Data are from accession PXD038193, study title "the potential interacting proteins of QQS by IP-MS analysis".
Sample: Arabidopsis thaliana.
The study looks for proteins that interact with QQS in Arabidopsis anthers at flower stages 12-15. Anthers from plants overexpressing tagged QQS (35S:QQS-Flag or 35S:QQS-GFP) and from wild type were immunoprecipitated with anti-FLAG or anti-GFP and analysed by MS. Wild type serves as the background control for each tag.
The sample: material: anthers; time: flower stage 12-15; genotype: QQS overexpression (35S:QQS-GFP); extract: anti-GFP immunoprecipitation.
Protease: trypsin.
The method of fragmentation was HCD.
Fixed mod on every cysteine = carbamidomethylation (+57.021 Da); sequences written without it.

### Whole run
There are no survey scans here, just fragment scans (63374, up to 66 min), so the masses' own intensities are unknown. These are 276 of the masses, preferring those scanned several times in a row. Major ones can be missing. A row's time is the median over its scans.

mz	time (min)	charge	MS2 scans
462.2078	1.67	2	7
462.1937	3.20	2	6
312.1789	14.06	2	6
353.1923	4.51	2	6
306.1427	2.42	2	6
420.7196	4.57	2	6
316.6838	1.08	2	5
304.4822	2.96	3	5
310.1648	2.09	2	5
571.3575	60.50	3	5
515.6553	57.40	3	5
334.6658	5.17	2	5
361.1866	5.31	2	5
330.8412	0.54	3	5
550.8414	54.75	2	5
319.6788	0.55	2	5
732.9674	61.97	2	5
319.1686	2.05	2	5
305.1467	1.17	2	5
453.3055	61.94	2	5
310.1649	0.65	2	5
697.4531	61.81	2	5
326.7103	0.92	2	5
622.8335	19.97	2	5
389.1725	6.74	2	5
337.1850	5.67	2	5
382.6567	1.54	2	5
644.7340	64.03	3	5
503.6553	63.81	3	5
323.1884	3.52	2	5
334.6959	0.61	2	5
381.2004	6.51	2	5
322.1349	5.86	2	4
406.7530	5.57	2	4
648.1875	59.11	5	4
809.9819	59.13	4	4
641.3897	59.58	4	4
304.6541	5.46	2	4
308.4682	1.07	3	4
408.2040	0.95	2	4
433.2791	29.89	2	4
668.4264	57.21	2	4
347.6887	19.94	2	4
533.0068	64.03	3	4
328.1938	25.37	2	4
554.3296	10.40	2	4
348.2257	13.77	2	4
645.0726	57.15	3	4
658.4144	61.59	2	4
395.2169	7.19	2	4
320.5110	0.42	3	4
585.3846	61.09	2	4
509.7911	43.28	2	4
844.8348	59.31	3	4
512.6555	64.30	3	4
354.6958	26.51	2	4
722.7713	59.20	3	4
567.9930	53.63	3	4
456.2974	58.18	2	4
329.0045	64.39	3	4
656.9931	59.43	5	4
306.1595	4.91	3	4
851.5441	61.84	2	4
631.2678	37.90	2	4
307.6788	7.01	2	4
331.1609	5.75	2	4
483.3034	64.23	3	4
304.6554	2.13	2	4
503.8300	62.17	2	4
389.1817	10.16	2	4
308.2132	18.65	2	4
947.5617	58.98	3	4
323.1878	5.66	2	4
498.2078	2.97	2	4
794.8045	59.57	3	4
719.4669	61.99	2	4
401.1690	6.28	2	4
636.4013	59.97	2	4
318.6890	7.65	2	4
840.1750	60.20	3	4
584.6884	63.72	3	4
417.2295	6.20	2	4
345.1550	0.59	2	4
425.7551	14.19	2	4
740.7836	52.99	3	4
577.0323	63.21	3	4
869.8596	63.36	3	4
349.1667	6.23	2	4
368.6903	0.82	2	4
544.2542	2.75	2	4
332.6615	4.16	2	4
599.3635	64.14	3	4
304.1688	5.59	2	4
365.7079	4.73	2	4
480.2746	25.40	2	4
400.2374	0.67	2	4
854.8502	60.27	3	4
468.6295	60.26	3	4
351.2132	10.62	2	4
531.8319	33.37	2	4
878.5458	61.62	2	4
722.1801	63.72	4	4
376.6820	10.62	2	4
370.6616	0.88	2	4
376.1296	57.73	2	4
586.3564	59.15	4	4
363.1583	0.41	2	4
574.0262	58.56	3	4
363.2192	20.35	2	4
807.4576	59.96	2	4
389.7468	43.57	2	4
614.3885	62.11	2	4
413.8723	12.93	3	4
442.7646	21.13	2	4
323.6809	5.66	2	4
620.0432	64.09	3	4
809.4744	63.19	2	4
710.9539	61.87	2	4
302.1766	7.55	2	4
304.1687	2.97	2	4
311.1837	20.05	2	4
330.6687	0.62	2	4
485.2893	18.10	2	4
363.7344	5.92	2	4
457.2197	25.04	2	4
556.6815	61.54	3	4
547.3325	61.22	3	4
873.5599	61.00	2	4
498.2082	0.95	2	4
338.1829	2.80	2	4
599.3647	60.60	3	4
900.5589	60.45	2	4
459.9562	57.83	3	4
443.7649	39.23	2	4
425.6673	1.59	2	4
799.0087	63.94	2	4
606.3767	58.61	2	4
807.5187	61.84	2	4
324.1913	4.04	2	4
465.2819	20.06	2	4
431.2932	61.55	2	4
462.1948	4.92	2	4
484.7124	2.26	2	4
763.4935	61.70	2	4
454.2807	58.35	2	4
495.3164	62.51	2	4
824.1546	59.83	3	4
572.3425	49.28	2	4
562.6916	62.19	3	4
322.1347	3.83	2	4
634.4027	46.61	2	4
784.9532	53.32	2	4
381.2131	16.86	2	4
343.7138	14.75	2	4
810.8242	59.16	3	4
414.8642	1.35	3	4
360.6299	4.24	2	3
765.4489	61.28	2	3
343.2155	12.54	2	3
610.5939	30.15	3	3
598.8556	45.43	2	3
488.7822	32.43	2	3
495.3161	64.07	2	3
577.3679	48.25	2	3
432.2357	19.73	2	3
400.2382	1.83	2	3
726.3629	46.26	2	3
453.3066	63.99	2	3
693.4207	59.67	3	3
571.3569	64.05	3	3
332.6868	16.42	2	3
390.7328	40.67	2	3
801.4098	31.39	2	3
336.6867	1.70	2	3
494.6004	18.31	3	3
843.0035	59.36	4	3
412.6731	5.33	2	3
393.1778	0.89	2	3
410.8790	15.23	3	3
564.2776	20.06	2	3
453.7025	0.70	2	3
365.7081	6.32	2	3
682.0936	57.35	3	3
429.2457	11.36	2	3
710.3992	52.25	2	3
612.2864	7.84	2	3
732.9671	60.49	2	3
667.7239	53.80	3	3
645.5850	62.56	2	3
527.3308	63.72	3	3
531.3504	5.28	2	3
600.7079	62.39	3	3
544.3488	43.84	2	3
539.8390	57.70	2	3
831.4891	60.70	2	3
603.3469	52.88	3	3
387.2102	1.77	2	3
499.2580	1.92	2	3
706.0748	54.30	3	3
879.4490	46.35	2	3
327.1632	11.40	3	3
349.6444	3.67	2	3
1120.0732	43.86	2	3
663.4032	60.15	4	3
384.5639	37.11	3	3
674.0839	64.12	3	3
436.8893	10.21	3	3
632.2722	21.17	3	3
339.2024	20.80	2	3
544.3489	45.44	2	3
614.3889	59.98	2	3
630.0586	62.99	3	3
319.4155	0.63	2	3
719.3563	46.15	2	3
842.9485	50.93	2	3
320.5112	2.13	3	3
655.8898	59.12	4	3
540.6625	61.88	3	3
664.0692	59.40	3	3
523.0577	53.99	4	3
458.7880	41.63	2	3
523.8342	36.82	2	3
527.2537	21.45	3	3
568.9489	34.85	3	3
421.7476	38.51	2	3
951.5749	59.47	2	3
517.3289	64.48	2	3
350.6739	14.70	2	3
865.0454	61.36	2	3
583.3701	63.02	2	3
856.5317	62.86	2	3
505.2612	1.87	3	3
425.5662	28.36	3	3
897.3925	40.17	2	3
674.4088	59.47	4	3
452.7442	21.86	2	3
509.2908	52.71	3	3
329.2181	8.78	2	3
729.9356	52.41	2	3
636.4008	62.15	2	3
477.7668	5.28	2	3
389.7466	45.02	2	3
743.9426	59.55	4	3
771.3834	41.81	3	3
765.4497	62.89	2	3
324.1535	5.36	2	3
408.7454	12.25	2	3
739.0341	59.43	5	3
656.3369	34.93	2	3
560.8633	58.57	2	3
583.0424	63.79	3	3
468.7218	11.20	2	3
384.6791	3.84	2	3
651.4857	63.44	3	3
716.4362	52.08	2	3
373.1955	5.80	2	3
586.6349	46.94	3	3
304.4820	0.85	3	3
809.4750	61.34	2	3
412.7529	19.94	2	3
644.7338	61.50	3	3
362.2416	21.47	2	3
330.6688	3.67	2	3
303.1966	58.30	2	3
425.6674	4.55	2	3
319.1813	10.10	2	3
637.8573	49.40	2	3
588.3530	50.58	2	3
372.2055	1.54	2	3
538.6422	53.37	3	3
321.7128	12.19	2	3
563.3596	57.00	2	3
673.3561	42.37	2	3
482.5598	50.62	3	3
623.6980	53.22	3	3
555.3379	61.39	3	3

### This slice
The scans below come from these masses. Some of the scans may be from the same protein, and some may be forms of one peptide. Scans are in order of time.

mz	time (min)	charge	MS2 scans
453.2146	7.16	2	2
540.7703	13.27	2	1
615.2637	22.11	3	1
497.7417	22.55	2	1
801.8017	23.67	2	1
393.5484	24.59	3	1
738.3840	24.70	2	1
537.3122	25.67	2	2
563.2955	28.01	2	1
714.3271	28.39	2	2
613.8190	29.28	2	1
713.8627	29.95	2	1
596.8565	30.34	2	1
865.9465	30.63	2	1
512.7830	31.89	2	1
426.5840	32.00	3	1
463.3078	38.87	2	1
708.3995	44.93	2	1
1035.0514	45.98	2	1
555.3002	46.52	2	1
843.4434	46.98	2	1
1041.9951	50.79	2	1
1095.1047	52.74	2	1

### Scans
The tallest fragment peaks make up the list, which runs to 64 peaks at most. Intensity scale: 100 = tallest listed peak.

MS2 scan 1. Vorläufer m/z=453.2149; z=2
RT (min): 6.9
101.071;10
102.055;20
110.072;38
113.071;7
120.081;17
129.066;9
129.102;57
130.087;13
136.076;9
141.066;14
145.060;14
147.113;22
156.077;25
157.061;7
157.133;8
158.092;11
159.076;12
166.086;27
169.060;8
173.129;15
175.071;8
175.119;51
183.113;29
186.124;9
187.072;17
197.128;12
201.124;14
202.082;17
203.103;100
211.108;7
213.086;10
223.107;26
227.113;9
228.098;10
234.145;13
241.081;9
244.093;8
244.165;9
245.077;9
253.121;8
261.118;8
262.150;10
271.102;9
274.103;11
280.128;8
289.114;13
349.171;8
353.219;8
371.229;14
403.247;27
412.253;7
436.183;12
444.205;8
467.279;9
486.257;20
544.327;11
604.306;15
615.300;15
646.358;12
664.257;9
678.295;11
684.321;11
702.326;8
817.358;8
Explained peaks:
371.229: b(3)+ +KLE
486.257: b(4)+ +D
615.300: b(5)+ +E
702.326: b(6)+ +S
187.072: y(2)-NH3+
274.103: y(3)-NH3+
353.219: b(3)-H2O+
684.321: b(6)-H2O+
444.205: precursor-H2O++
102.055: E immonium
Top hit: KLEDESNA
Estimated confidence: 0.90
Competing matches: -
From: Large ribosomal subunit protein uL10c (RPL10, Q9FY50)

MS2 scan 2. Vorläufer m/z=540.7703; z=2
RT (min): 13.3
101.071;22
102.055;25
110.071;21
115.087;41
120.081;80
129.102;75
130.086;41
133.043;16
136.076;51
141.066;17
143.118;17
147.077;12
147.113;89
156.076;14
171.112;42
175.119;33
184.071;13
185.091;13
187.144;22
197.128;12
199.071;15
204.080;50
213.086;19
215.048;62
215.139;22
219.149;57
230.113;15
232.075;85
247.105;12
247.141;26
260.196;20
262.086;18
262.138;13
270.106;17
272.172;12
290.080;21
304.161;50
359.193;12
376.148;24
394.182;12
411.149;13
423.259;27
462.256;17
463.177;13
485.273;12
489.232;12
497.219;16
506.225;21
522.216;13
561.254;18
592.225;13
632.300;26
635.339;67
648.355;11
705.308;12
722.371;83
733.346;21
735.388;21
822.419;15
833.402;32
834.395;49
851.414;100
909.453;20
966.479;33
Explained peaks:
175.119: y(1)+ +R
304.161: y(2)+ +E
632.300: y(6)+
733.346: y(7)+ +T
834.395: y(8)+ +T
247.141: b(2)+ +VF
219.149: a(2)+
102.055: E immonium
120.081: F immonium
Top hit: VFTTAAADER
Estimated confidence: 0.99
Competing matches: -
From: Brefeldin A-inhibited guanine nucleotide-exchange protein 1 (BIG1, F4JSZ5)
Looks chimeric with: LGSSSSVSLDK/2 at m/z 540.28, with y(1)+ 147.113, b(2)+ 171.112, y(2)+ 262.138, y(4)+ 462.256, y(6)+ 648.355, y(7)+ 735.388, y(8)+ 822.419, y(9)+ 909.453, y(10)+ 966.479

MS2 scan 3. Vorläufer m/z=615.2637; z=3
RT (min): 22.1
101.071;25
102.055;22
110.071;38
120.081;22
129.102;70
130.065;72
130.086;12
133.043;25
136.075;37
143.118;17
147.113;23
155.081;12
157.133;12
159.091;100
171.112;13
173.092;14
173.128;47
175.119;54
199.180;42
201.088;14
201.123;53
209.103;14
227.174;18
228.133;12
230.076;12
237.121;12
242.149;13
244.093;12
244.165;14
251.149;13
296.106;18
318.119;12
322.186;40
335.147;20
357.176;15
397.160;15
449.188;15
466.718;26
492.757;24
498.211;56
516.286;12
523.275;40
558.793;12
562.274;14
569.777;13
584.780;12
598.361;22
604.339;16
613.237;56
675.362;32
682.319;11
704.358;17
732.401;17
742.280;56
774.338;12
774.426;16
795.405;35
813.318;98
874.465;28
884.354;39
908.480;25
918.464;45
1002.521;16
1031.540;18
Explained peaks:
175.119: y(1)+ +R
335.147: y(2)+ +C
498.211: y(3)+ +Y
613.237: y(4)+ +D
742.280: y(5)+ +E
813.318: y(6)+ +A
884.354: y(7)+ +A
774.338: b(6)+
318.119: y(2)-NH3+
102.055: E immonium
133.043: C(cam) immonium
136.075: Y immonium
159.091: W immonium
Top hit: IKNEECWAAEDYCR
Estimated confidence: 0.99
Competing matches: -
From: NAD-dependent epimerase/dehydratase domain-containing protein (At5g58490, A0A178UP34)

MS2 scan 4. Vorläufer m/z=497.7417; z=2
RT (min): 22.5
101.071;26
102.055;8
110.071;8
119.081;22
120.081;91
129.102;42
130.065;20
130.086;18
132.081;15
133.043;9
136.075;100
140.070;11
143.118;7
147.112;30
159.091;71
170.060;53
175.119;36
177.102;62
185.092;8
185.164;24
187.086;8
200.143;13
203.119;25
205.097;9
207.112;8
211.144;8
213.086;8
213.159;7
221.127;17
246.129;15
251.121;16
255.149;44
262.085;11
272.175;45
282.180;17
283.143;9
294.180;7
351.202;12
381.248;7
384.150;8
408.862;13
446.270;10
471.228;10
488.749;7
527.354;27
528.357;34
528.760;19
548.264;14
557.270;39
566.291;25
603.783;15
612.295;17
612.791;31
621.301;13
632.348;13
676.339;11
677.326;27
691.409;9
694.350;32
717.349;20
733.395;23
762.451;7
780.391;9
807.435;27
Explained peaks:
175.119: y(1)+ +R
446.270: y(4)+ +TIG
632.348: y(5)+ +W
733.395: y(6)+ +T
262.085: b(2)+ +TC
133.043: C(cam) immonium
159.091: W immonium
Top hit: TCTWTIGR
Estimated confidence: 0.90
Competing matches: -
From: AP-3 complex subunit mu (AP3M, F4I562)

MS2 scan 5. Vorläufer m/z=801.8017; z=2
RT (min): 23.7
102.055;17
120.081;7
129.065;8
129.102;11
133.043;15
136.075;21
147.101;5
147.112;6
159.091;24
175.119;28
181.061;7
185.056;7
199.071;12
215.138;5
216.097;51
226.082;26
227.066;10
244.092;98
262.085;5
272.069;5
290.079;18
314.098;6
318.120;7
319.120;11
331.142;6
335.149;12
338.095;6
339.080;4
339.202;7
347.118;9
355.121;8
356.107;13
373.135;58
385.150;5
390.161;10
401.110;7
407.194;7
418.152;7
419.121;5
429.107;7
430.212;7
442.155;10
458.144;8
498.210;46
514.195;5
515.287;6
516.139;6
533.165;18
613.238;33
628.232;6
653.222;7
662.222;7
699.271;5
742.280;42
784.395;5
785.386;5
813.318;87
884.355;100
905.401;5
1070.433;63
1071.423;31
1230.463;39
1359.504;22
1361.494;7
Compared with scan 3, the neutral mass is about 241.18 Da lighter. Shared peaks include that scan's y(1)+, y(2)+, y(3)+, y(4)+, y(5)+, y(6)+ and y(7)+. Moved by the same mass: scan 3's b(6)+ to 533.165 (b(4)+ here).
Explained peaks:
175.119: y(1)+ +R
335.149: y(2)+ +C
498.210: y(3)+ +Y
613.238: y(4)+ +D
742.280: y(5)+ +E
813.318: y(6)+ +A
884.355: y(7)+ +A
1070.433: y(8)+ +W
1230.463: y(9)+ +C
1359.504: y(10)+ +E
244.092: b(2)+ +NE
373.135: b(3)+ +E
533.165: b(4)+ +C
318.120: y(2)-NH3+
226.082: b(2)-H2O+
227.066: b(2)-NH3+
355.121: b(3)-H2O+
356.107: b(3)-NH3+
516.139: b(4)-NH3+
216.097: a(2)+
262.085: int EC-CO
272.069: int EC-H2O
290.079: int EC
319.120: int CW-CO
347.118: int CW
401.110: int EEC-H2O
418.152: int CWA
419.121: int EEC
102.055: E immonium
133.043: C(cam) immonium
136.075: Y immonium
159.091: W immonium
Top hit: NEECWAAEDYCR
Estimated confidence: 0.99
Competing matches: -
From: NAD-dependent epimerase/dehydratase domain-containing protein (At5g58490, A0A178UP34)

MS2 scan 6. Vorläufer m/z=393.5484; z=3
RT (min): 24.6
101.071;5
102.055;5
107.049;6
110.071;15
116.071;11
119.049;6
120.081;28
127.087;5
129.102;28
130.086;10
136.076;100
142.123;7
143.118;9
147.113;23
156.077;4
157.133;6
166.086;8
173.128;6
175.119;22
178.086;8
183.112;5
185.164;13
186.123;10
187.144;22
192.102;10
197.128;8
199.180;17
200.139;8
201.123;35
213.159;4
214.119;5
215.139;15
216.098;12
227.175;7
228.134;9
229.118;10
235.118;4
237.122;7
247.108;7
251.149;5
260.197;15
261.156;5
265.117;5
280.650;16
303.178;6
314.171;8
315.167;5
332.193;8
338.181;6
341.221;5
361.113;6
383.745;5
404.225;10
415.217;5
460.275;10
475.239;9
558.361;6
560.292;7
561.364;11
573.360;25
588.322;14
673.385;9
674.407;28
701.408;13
Explained peaks:
175.119: y(1)+ +R
338.181: y(2)+ +Y
475.239: y(3)+ +H
588.322: y(4)+ +L
701.408: y(5)+ +I
265.117: b(2)+ +YT
247.108: b(2)-H2O+
237.122: a(2)+
315.167: int TNV
110.071: H immonium
136.076: Y immonium
Top hit: YTNVILHYR
Estimated confidence: 0.99
Competing matches: -
From: Trafficking protein particle complex II-specific subunit 120 homolog (TRS120, Q9FY61)

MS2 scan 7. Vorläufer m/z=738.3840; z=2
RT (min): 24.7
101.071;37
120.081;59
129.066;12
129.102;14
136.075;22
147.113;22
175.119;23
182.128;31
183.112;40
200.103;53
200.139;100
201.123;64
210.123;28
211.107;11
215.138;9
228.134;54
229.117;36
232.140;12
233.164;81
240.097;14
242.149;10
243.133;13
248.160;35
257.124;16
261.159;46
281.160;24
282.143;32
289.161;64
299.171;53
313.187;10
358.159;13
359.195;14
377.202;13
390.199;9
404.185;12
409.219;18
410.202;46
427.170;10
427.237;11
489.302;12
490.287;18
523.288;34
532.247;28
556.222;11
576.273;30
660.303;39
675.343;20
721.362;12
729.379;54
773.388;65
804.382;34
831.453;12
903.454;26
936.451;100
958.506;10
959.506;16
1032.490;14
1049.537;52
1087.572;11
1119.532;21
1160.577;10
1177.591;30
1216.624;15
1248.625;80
Explained peaks:
175.119: y(1)+ +R
289.161: y(2)+ +N
404.185: y(3)+ +D
532.247: y(4)+ +Q
660.303: y(5)+ +Q
773.388: y(6)+ +L
936.451: y(7)+ +Y
1049.537: y(8)+ +L
1177.591: y(9)+ +Q
1248.625: y(10)+ +A
228.134: b(2)+ +QV
299.171: b(3)+ +A
1160.577: y(9)-NH3+
210.123: b(2)-H2O+
211.107: b(2)-NH3+
281.160: b(3)-H2O+
282.143: b(3)-NH3+
409.219: b(4)-H2O+
410.202: b(4)-NH3+
523.288: b(5)-NH3+
101.071: a(1)+
200.139: a(2)+
729.379: precursor-H2O++
200.103: int AQ
242.149: int QL
257.124: int QQ
313.187: int AQL
136.075: Y immonium
Top hit: QVAQLYLQQDNR
Estimated confidence: 0.99
Competing matches: -
From: Trafficking protein particle complex II-specific subunit 120 homolog (TRS120, Q9FY61)
Looks chimeric with: DIESEVEVSQEGR/2 at m/z 738.84, with b(2)+ 229.117, y(2)+ 232.140, b(3)+ 358.159, y(5)+ 576.273, y(6)+ 675.343, y(7)+ 804.382, y(8)+ 903.454, y(9)+ 1032.490

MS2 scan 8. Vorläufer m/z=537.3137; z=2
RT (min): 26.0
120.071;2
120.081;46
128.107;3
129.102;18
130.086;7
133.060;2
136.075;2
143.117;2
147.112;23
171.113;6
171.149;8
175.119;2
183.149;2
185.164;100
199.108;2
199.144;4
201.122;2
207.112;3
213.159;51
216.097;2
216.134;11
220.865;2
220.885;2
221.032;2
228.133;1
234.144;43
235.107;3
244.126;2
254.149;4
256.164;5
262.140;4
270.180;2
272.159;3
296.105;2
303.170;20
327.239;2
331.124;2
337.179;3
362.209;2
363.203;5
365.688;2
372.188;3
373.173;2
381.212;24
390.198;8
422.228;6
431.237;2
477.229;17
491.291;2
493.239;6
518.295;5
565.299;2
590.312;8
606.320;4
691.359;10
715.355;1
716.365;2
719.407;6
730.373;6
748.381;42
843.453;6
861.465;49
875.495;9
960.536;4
Explained peaks:
147.112: y(1)+ +K
262.140: y(2)+ +D
390.198: y(3)+ +Q
477.229: y(4)+ +S
590.312: y(5)+ +L
691.359: y(6)+ +T
748.381: y(7)+ +G
861.465: y(8)+ +I
431.237: y(8)++
960.536: y(9)+ +V
213.159: b(2)+ +LV
129.102: y(1)-H2O+
130.086: y(1)-NH3+
244.126: y(2)-H2O+
372.188: y(3)-H2O+
373.173: y(3)-NH3+
337.179: y(6)-H2O++
730.373: y(7)-H2O+
365.688: y(7)-H2O++
843.453: y(8)-H2O+
422.228: y(8)-H2O++
185.164: a(2)+
143.117: int IG-CO
171.113: int IG
201.122: int LS
216.097: int SQ
254.149: int IGT-H2O
270.180: int VIG
272.159: int IGT
331.124: int SQD
Top hit: LVIGTLSQDK
Estimated confidence: 0.99
Competing matches: -
From: Histone deacetylase HDT2 (HDT2, Q56WH4)

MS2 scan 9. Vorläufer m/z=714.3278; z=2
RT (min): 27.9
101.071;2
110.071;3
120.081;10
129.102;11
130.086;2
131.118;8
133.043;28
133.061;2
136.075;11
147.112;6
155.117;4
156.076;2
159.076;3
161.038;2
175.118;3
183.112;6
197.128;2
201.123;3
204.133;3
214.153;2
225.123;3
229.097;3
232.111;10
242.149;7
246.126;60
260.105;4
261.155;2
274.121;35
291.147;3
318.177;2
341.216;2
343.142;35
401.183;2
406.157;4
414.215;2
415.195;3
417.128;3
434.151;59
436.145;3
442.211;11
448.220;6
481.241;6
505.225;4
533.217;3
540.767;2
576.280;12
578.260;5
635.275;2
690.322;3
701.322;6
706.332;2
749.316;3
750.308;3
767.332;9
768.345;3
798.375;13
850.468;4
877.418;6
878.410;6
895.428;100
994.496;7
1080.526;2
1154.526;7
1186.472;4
Explained peaks:
147.112: y(1)+ +K
261.155: y(2)+ +N
318.177: y(3)+ +G
481.241: y(4)+ +Y
701.322: y(6)+ +GY
798.375: y(7)+ +P
895.428: y(8)+ +P
448.220: y(8)++
994.496: y(9)+ +V
1154.526: y(10)+ +C
274.121: b(2)+ +CL
434.151: b(3)+ +C
533.217: b(4)+ +V
129.102: y(1)-H2O+
130.086: y(1)-NH3+
878.410: y(8)-NH3+
133.043: a(1)+
246.126: a(2)+
406.157: a(3)+
505.225: a(4)+
197.128: int VP
232.111: int CV-CO
260.105: int CV
415.195: int PPGY
578.260: int PPGYY
136.075: Y immonium
Top hit: CLCVPPGYYGNK
Estimated confidence: 0.99
Competing matches: -
From: Gibberellin-regulated protein 4 (GASA4, P46690)

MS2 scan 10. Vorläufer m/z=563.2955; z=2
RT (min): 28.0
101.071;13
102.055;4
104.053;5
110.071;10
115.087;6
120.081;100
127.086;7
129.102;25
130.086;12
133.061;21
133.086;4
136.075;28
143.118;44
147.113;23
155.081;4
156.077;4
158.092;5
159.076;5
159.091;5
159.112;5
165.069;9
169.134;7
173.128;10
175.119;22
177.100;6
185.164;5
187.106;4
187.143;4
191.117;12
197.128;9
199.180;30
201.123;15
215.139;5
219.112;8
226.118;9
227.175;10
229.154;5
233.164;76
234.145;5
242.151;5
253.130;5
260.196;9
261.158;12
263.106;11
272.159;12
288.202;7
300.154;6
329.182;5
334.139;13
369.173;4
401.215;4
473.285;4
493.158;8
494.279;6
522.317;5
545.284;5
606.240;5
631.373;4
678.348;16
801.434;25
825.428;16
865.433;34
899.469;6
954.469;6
Explained peaks:
147.113: y(1)+ +K
260.196: y(2)+ +I
865.433: y(7)+
261.158: b(2)+ +FI
129.102: y(1)-H2O+
130.086: y(1)-NH3+
801.434: y(7)-CH4SO+
233.164: a(2)+
493.158: int SM[Oxidation]EE
102.055: E immonium
104.053: M immonium
120.081: F immonium
Top hit: FISM[Oxidation]EEIIK
Estimated confidence: 0.98
Competing matches: -
From: NAD-dependent epimerase/dehydratase domain-containing protein (At5g58490, A0A178UP34)

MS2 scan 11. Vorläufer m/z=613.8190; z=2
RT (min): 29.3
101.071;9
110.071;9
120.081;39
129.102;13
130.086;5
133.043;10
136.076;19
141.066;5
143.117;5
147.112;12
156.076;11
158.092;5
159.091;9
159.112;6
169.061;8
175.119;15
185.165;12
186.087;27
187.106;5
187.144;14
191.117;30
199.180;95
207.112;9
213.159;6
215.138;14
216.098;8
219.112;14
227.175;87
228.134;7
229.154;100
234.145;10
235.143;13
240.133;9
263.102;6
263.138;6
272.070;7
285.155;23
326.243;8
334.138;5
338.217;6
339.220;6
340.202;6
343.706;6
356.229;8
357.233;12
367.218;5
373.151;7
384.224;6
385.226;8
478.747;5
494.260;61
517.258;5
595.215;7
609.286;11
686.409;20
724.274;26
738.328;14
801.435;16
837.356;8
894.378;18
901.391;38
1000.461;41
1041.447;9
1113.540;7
Explained peaks:
147.112: y(1)+ +K
234.145: y(2)+ +S
494.260: y(4)+ +PY
609.286: y(5)+ +D
738.328: y(6)+ +E
901.391: y(7)+ +Y
1000.461: y(8)+ +V
1113.540: y(9)+ +L
227.175: b(2)+ +IL
326.243: b(3)+ +V
129.102: y(1)-H2O+
130.086: y(1)-NH3+
199.180: a(2)+
136.076: Y immonium
Top hit: ILVYEDPYSK
Estimated confidence: 0.99
Competing matches: -
From: NAD-dependent epimerase/dehydratase domain-containing protein (At5g58490, A0A178UP34)

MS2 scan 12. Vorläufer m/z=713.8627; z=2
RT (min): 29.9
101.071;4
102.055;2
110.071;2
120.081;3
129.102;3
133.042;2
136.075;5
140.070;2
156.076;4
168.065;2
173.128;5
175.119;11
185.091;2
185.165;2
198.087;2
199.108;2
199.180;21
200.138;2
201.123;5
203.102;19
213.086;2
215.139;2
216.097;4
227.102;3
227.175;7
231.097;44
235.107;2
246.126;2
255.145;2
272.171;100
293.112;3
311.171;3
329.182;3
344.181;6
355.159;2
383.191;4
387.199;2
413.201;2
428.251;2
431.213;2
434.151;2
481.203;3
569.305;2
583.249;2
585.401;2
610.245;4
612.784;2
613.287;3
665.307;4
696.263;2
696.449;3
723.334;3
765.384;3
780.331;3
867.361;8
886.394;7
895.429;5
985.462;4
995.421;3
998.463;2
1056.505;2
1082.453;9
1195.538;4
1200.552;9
Explained peaks:
481.203: y(4)+
610.245: y(5)+ +E
723.334: y(6)+ +I
886.394: y(7)+ +Y
985.462: y(8)+ +V
1056.505: y(9)+ +A
1200.552: y(11)+ +GS
227.175: b(2)+ +LI
129.102: y(1)-H2O+
199.180: a(2)+
102.055: E immonium
133.042: C(cam) immonium
136.075: Y immonium
Top hit: LIGSAVYIECSSK
Estimated confidence: 0.99
Competing matches: -
From: Rac-like GTP-binding protein ARAC4 (ARAC4, Q38919)
Looks chimeric with: TELSQSDMFDPR/2 at m/z 713.32, with y(1)+ 175.119, b(2)+ 231.097, y(2)+ 272.171, b(3)+ 344.181, y(3)+ 387.199, b(4)+ 431.213, y(5)+ 665.307, y(6)+ 780.331, y(7)+ 867.361, y(8)+ 995.421, y(9)+ 1082.453, y(10)+ 1195.538

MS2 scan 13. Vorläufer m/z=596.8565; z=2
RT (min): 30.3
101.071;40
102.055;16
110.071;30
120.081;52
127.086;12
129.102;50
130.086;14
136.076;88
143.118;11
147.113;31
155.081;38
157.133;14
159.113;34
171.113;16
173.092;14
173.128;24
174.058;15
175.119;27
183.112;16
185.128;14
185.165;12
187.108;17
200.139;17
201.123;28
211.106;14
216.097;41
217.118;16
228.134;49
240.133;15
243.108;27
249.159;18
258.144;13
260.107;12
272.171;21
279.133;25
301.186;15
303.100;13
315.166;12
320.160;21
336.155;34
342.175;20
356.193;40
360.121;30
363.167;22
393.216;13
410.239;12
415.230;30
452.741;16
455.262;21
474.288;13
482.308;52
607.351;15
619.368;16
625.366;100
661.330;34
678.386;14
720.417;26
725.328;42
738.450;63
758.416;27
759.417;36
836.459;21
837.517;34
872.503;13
Explained peaks:
147.113: y(1)+ +K
301.186: y(3)+ +PG
415.230: y(5)+ +GG
625.366: y(7)+ +PI
738.450: y(8)+ +L
837.517: y(9)+ +V
228.134: b(2)+ +IN
356.193: b(3)+ +Q
455.262: b(4)+ +V
129.102: y(1)-H2O+
130.086: y(1)-NH3+
187.108: y(2)-NH3+
211.106: b(2)-NH3+
200.139: a(2)+
342.175: int NQV
101.071: Q immonium
Top hit: INQVLPIGGPGK
Estimated confidence: 0.99
Competing matches: -
From: Divinyl chlorophyllide a 8-vinyl-reductase, chloroplastic (DVR, Q1H537)

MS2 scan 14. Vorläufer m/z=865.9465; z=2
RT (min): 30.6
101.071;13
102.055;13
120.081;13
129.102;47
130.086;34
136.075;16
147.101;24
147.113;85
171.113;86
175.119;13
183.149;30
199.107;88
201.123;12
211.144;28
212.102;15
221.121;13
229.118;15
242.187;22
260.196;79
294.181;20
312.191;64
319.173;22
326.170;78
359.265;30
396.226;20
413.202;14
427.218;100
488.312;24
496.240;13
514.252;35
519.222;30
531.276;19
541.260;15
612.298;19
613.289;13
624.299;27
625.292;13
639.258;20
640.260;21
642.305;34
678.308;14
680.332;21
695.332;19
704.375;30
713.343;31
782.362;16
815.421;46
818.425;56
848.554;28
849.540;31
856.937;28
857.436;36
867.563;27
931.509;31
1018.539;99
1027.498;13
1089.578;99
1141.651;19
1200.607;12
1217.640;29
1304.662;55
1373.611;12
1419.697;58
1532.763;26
Explained peaks:
147.113: y(1)+ +K
260.196: y(2)+ +I
359.265: y(3)+ +V
488.312: y(4)+ +E
704.375: y(6)+ +SE
818.425: y(7)+ +N
931.509: y(8)+ +L
1018.539: y(9)+ +S
1089.578: y(10)+ +A
1217.640: y(11)+ +Q
1304.662: y(12)+ +S
1419.697: y(13)+ +D
1532.763: y(14)+ +L
815.421: y(15)++ +P
199.107: b(2)+ +TP
312.191: b(3)+ +L
427.218: b(4)+ +D
514.252: b(5)+ +S
642.305: b(6)+ +Q
713.343: b(7)+ +A
1027.498: b(10)+ +SLN
129.102: y(1)-H2O+
130.086: y(1)-NH3+
242.187: y(2)-H2O+
1200.607: y(11)-NH3+
294.181: b(3)-H2O+
496.240: b(5)-H2O+
624.299: b(6)-H2O+
695.332: b(7)-H2O+
782.362: b(8)-H2O+
171.113: a(2)+
856.937: precursor-H2O++
857.436: precursor-NH3++
183.149: int PL-CO
201.123: int SL
211.144: int PL
229.118: int LD
326.170: int PLD
413.202: int PLDS
541.260: int PLDSQ
612.298: int PLDSQA
101.071: Q immonium
102.055: E immonium
Top hit: TPLDSQASLNSEEVIK
Estimated confidence: 0.99
Competing matches: -
From: Trafficking protein particle complex II-specific subunit 120 homolog (TRS120, Q9FY61)

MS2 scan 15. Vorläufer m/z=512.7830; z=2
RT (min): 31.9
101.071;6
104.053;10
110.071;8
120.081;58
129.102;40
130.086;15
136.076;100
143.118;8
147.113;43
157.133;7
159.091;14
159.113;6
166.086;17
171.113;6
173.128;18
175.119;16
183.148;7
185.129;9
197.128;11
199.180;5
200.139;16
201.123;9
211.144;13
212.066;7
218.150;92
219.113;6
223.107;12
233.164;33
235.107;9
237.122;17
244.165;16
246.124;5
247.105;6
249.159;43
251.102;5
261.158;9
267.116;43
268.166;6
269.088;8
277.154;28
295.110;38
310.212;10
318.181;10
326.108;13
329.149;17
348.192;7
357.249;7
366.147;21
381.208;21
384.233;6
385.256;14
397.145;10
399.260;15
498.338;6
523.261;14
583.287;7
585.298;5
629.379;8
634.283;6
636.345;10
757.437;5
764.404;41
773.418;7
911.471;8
Explained peaks:
175.119: y(1)+ +R
523.261: y(4)+ +GYQ
636.345: y(5)+ +L
764.404: y(7)+ +GA
911.471: y(8)+ +F
261.158: b(2)+ +LF
318.181: b(3)+ +G
233.164: a(2)+
101.071: Q immonium
120.081: F immonium
136.076: Y immonium
Top hit: LFGALGYQR
Estimated confidence: 0.99
Competing matches: -
From: Trafficking protein particle complex II-specific subunit 120 homolog (TRS120, Q9FY61)

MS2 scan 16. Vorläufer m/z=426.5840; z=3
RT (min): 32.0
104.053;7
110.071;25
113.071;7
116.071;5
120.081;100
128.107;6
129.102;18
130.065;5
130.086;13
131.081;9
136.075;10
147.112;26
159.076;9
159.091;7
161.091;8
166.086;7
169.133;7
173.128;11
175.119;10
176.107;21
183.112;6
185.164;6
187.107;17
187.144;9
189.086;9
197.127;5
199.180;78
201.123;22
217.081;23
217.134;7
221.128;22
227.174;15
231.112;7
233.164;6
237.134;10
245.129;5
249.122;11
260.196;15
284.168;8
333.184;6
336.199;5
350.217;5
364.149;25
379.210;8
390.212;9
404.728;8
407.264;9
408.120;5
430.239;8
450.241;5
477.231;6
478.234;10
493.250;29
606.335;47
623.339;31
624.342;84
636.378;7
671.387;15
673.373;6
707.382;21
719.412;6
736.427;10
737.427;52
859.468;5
Explained peaks:
147.112: y(1)+ +K
390.212: y(3)+ +WG
671.387: y(6)+ +PAI
336.199: y(6)++
404.728: y(7)++ +H
159.076: b(2)+ +GT
129.102: y(1)-H2O+
130.086: y(1)-NH3+
187.107: y(2)-NH3+
131.081: a(2)+
110.071: H immonium
159.091: W immonium
Top hit: GTVIVHPAIWGK
Estimated confidence: 0.90
Competing matches: -
From: Probable carboxylesterase 4, mitochondrial (CXE4, Q9FX93)

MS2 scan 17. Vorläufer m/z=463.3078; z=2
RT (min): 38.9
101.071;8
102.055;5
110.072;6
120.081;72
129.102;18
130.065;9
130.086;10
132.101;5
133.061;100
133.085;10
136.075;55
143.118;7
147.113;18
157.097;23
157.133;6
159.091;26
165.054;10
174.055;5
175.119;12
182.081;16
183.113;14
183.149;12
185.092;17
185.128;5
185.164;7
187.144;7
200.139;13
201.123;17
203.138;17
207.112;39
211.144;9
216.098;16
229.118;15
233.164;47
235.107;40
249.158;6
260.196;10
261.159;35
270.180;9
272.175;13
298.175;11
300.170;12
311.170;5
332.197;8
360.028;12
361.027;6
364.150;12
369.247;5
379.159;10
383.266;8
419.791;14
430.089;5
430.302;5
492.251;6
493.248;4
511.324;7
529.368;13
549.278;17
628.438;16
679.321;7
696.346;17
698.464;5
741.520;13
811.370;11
Explained peaks:
147.113: y(1)+ +K
260.196: y(2)+ +L
430.302: y(4)+ +AV
529.368: y(5)+ +V
628.438: y(6)+ +V
741.520: y(7)+ +L
419.791: y(8)++ +P
185.092: b(2)+ +SP
298.175: b(3)+ +L
129.102: y(1)-H2O+
130.086: y(1)-NH3+
157.097: a(2)+
270.180: a(3)+
Top hit: SPLVVAVLK
Estimated confidence: 0.99
Competing matches: -
From: Brefeldin A-inhibited guanine nucleotide-exchange protein 1 (BIG1, F4JSZ5)

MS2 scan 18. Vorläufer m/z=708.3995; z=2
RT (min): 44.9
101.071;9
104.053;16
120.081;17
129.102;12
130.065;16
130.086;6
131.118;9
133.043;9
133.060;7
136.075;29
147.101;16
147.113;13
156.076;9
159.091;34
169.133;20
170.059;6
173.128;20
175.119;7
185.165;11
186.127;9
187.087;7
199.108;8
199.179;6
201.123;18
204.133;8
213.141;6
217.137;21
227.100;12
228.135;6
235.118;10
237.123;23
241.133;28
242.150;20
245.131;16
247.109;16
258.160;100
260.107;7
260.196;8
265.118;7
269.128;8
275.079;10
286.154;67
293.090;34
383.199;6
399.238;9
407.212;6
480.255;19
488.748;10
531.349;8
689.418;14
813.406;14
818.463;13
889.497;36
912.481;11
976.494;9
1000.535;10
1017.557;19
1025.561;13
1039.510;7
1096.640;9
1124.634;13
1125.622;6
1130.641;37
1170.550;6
Explained peaks:
147.113: y(1)+ +K
260.196: y(2)+ +L
531.349: y(5)+ +GTI
689.418: y(7)+ +SA
818.463: y(8)+ +E
889.497: y(9)+ +A
1017.557: y(10)+ +Q
1130.641: y(11)+ +L
286.154: b(2)+ +WV
399.238: b(3)+ +L
129.102: y(1)-H2O+
130.086: y(1)-NH3+
1000.535: y(10)-NH3+
258.160: a(2)+
101.071: Q immonium
159.091: W immonium
Top hit: WVLQAESAGTILK
Estimated confidence: 0.99
Competing matches: -
From: Trafficking protein particle complex II-specific subunit 120 homolog (TRS120, Q9FY61)

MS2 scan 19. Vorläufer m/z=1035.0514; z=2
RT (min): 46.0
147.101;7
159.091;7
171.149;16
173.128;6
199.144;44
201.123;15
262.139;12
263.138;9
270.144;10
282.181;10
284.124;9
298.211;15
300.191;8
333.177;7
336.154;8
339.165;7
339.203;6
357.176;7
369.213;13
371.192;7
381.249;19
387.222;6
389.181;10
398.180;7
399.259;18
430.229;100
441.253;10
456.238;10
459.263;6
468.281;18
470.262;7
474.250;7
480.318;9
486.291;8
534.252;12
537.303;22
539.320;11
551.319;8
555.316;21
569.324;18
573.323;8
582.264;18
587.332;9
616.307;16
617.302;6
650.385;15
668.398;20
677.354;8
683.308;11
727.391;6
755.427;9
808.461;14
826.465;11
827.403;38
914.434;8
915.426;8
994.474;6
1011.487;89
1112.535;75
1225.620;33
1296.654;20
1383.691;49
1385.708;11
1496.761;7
Explained peaks:
262.139: y(2)+ +DK
333.177: y(3)+ +A
430.229: y(4)+ +P
616.307: y(5)+ +W
827.403: y(7)+ +PN
914.434: y(8)+ +S
1011.487: y(9)+ +P
1112.535: y(10)+ +T
1225.620: y(11)+ +I
1296.654: y(12)+ +A
1383.691: y(13)+ +S
1496.761: y(14)+ +I
199.144: b(2)+ +VV
298.211: b(3)+ +V
399.259: b(4)+ +T
486.291: b(5)+ +S
573.323: b(6)+ +S
381.249: b(4)-H2O+
468.281: b(5)-H2O+
555.316: b(6)-H2O+
668.398: b(7)-H2O+
755.427: b(8)-H2O+
826.465: b(9)-H2O+
171.149: a(2)+
173.128: int VT-CO
201.123: int VT
282.181: int VVT-H2O
284.124: int PAD
300.191: int VVT
387.222: int VVTS
398.180: int PNW
582.264: int PSPNW
159.091: W immonium
Top hit: VVVTSSISAITPSPNWPADK
Estimated confidence: 0.99
Competing matches: -
From: NAD-dependent epimerase/dehydratase domain-containing protein (At5g58490, A0A178UP34)

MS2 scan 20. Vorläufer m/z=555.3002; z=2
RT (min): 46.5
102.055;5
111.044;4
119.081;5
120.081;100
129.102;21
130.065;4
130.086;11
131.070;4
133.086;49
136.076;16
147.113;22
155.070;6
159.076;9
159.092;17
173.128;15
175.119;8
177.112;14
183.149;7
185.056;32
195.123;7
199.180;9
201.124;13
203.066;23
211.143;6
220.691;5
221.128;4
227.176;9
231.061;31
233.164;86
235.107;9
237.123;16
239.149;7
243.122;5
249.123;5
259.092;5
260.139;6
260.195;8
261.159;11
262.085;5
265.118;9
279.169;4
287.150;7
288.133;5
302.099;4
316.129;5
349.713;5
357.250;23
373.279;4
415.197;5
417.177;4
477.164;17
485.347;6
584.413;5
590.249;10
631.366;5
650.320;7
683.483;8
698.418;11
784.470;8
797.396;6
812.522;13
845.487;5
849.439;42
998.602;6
Against scan 10, this peptide measures about 15.99 Da lighter. The peaks in common include that scan's b(2)+, y(1)+ and y(2)+. Shifted by that mass: that scan's y(7)+ to 849.439.
Explained peaks:
147.113: y(1)+ +K
260.195: y(2)+ +I
373.279: y(3)+ +I
631.366: y(5)+ +EE
849.439: y(7)+ +SM
261.159: b(2)+ +FI
129.102: y(1)-H2O+
130.086: y(1)-NH3+
233.164: a(2)+
477.164: int SMEE
102.055: E immonium
120.081: F immonium
Top hit: FISMEEIIK
Estimated confidence: 0.99
Competing matches: -
From: NAD-dependent epimerase/dehydratase domain-containing protein (At5g58490, A0A178UP34)

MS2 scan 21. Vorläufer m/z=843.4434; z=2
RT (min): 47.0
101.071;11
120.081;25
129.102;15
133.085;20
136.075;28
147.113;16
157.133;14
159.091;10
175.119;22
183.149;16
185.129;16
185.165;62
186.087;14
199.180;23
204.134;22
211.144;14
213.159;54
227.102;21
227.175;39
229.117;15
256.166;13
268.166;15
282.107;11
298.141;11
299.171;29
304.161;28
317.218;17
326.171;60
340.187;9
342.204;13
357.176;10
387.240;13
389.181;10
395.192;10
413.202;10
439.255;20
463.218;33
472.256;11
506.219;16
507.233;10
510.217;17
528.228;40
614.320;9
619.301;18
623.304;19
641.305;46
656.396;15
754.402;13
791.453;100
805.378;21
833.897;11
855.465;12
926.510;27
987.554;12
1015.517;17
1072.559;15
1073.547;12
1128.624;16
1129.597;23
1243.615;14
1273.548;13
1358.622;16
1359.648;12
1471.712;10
Explained peaks:
175.119: y(1)+ +R
304.161: y(2)+ +E
506.219: y(4)+ +SD
619.301: y(5)+ +L
805.378: y(6)+ +W
1015.517: y(8)+ +PI
1072.559: y(9)+ +G
1243.615: y(11)+ +NG
1358.622: y(12)+ +D
1471.712: y(13)+ +I
213.159: b(2)+ +VI
185.165: a(2)+
268.166: int GPI
159.091: W immonium
Top hit: VIIDNGGPIWLSDER picked at isotope +2
Estimated confidence: 0.99
Competing matches: -
From: Brefeldin A-inhibited guanine nucleotide-exchange protein 1 (BIG1, F4JSZ5)

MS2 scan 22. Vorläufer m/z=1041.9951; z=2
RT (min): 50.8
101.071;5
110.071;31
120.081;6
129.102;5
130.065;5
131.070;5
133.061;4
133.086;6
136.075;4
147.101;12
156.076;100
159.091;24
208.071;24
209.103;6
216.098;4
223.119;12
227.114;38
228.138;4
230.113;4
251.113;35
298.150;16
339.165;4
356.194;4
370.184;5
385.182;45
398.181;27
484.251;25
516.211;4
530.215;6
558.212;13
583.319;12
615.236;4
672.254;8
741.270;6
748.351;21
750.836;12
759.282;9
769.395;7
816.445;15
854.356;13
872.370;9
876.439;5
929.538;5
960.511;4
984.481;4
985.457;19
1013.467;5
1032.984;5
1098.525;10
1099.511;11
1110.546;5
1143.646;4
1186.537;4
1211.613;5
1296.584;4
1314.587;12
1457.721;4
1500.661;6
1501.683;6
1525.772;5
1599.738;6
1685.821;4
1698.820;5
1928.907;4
Explained peaks:
484.251: y(4)+
583.319: y(5)+ +V
769.395: y(7)+ +AD
984.481: y(18)++
985.457: b(9)+
1098.525: b(10)+ +I
1314.587: b(12)+ +ES
1500.661: b(14)+ +AD
750.836: b(14)++
1599.738: b(15)+ +V
1296.584: b(12)-H2O+
1032.984: precursor-H2O++
101.071: Q immonium
110.071: H immonium
Top hit: DIEESKEPGIESADVSLHQ
Estimated confidence: 0.45
Competing matches: -
From: Chromatin structure-remodeling complex protein SYD (SYD, F4IHS2), if the peptide is right

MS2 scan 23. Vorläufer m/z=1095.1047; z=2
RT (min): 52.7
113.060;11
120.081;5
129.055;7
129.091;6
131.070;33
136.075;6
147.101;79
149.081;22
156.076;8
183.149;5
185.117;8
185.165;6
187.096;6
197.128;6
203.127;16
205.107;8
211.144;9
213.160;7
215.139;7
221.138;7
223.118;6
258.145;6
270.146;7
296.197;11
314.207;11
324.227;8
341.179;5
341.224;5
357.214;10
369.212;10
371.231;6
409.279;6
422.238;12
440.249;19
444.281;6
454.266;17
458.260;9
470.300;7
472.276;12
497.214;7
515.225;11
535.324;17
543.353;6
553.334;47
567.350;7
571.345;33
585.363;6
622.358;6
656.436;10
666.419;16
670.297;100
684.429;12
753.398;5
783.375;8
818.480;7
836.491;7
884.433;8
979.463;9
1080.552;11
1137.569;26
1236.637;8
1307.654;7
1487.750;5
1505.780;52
Explained peaks:
156.076: y(1)+ +H
670.297: y(6)+
783.375: y(7)+ +I
884.433: y(8)+ +T
1080.552: y(10)+ +PV
1137.569: y(11)+ +G
1236.637: y(12)+ +V
1505.780: y(15)+ +PTA
753.398: y(15)++
213.160: b(2)+ +VI
314.207: b(3)+ +T
571.345: b(6)+ +LSG
684.429: b(7)+ +I
296.197: b(3)-H2O+
409.279: b(4)-H2O+
553.334: b(6)-H2O+
666.419: b(7)-H2O+
185.165: a(2)+
543.353: a(6)+
656.436: a(7)+
183.149: int IP-CO
197.128: int PV
211.144: int IP
215.139: int IT
258.145: int LSG
270.146: int PTA
369.212: int GIPT
371.231: int LSGI
515.225: int PGCTV
Top hit: VITLSGIPTAVGPVTIPGCTVH
Estimated confidence: 0.99
Competing matches: -
From: Trafficking protein particle complex II-specific subunit 120 homolog (TRS120, Q9FY61)

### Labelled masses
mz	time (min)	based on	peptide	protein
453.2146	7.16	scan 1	KLEDESNA	RPL10
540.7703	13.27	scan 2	VFTTAAADER	BIG1
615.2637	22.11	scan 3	IKNEECWAAEDYCR	NAD-dependent epimerase/dehydratase domain-containing protein (A0A178UP34)
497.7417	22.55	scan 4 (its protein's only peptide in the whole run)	TCTWTIGR	AP3M (rests on one peptide)
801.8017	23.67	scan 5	NEECWAAEDYCR	NAD-dependent epimerase/dehydratase domain-containing protein (A0A178UP34)
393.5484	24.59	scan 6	YTNVILHYR	TRS120
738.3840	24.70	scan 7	QVAQLYLQQDNR	TRS120
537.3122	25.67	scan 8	LVIGTLSQDK	HDT2
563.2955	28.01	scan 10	FISM[Oxidation]EEIIK	NAD-dependent epimerase/dehydratase domain-containing protein (A0A178UP34)
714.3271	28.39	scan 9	CLCVPPGYYGNK	GASA4
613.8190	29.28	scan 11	ILVYEDPYSK	NAD-dependent epimerase/dehydratase domain-containing protein (A0A178UP34)
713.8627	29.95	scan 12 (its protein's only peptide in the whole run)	LIGSAVYIECSSK	ARAC4 (rests on one peptide)
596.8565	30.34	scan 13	INQVLPIGGPGK	DVR
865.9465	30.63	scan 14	TPLDSQASLNSEEVIK	TRS120
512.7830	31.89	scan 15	LFGALGYQR	TRS120
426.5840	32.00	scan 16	GTVIVHPAIWGK	CXE4
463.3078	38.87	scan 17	SPLVVAVLK	BIG1
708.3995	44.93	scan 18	WVLQAESAGTILK	TRS120
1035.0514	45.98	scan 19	VVVTSSISAITPSPNWPADK	NAD-dependent epimerase/dehydratase domain-containing protein (A0A178UP34)
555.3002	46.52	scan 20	FISMEEIIK	NAD-dependent epimerase/dehydratase domain-containing protein (A0A178UP34)
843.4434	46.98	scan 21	VIIDNGGPIWLSDER picked at isotope +2	BIG1
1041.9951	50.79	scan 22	DIEESKEPGIESADVSLHQ (only a guess)	SYD, if the peptide is right
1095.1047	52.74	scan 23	VITLSGIPTAVGPVTIPGCTVH	TRS120

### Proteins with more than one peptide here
- Scans 2, 17 and 21: 3 peptides of Brefeldin A-inhibited guanine nucleotide-exchange protein 1 (BIG1, F4JSZ5). These scans cover residues 313-327, 1146-1155 and 1627-1635 of its 1687 residues.
- Scans 3, 5, 10, 11, 19 and 20: 5 peptides of NAD-dependent epimerase/dehydratase domain-containing protein (At5g58490, A0A178UP34). These scans cover residues 124-157, 238-247 and 303-311 of its 324 residues.
- Scans 6, 7, 14, 15, 18 and 23: 6 peptides of Trafficking protein particle complex II-specific subunit 120 homolog (TRS120, Q9FY61). These scans cover residues 181-209, 286-294, 361-369, 377-388 and 620-641 of its 1186 residues.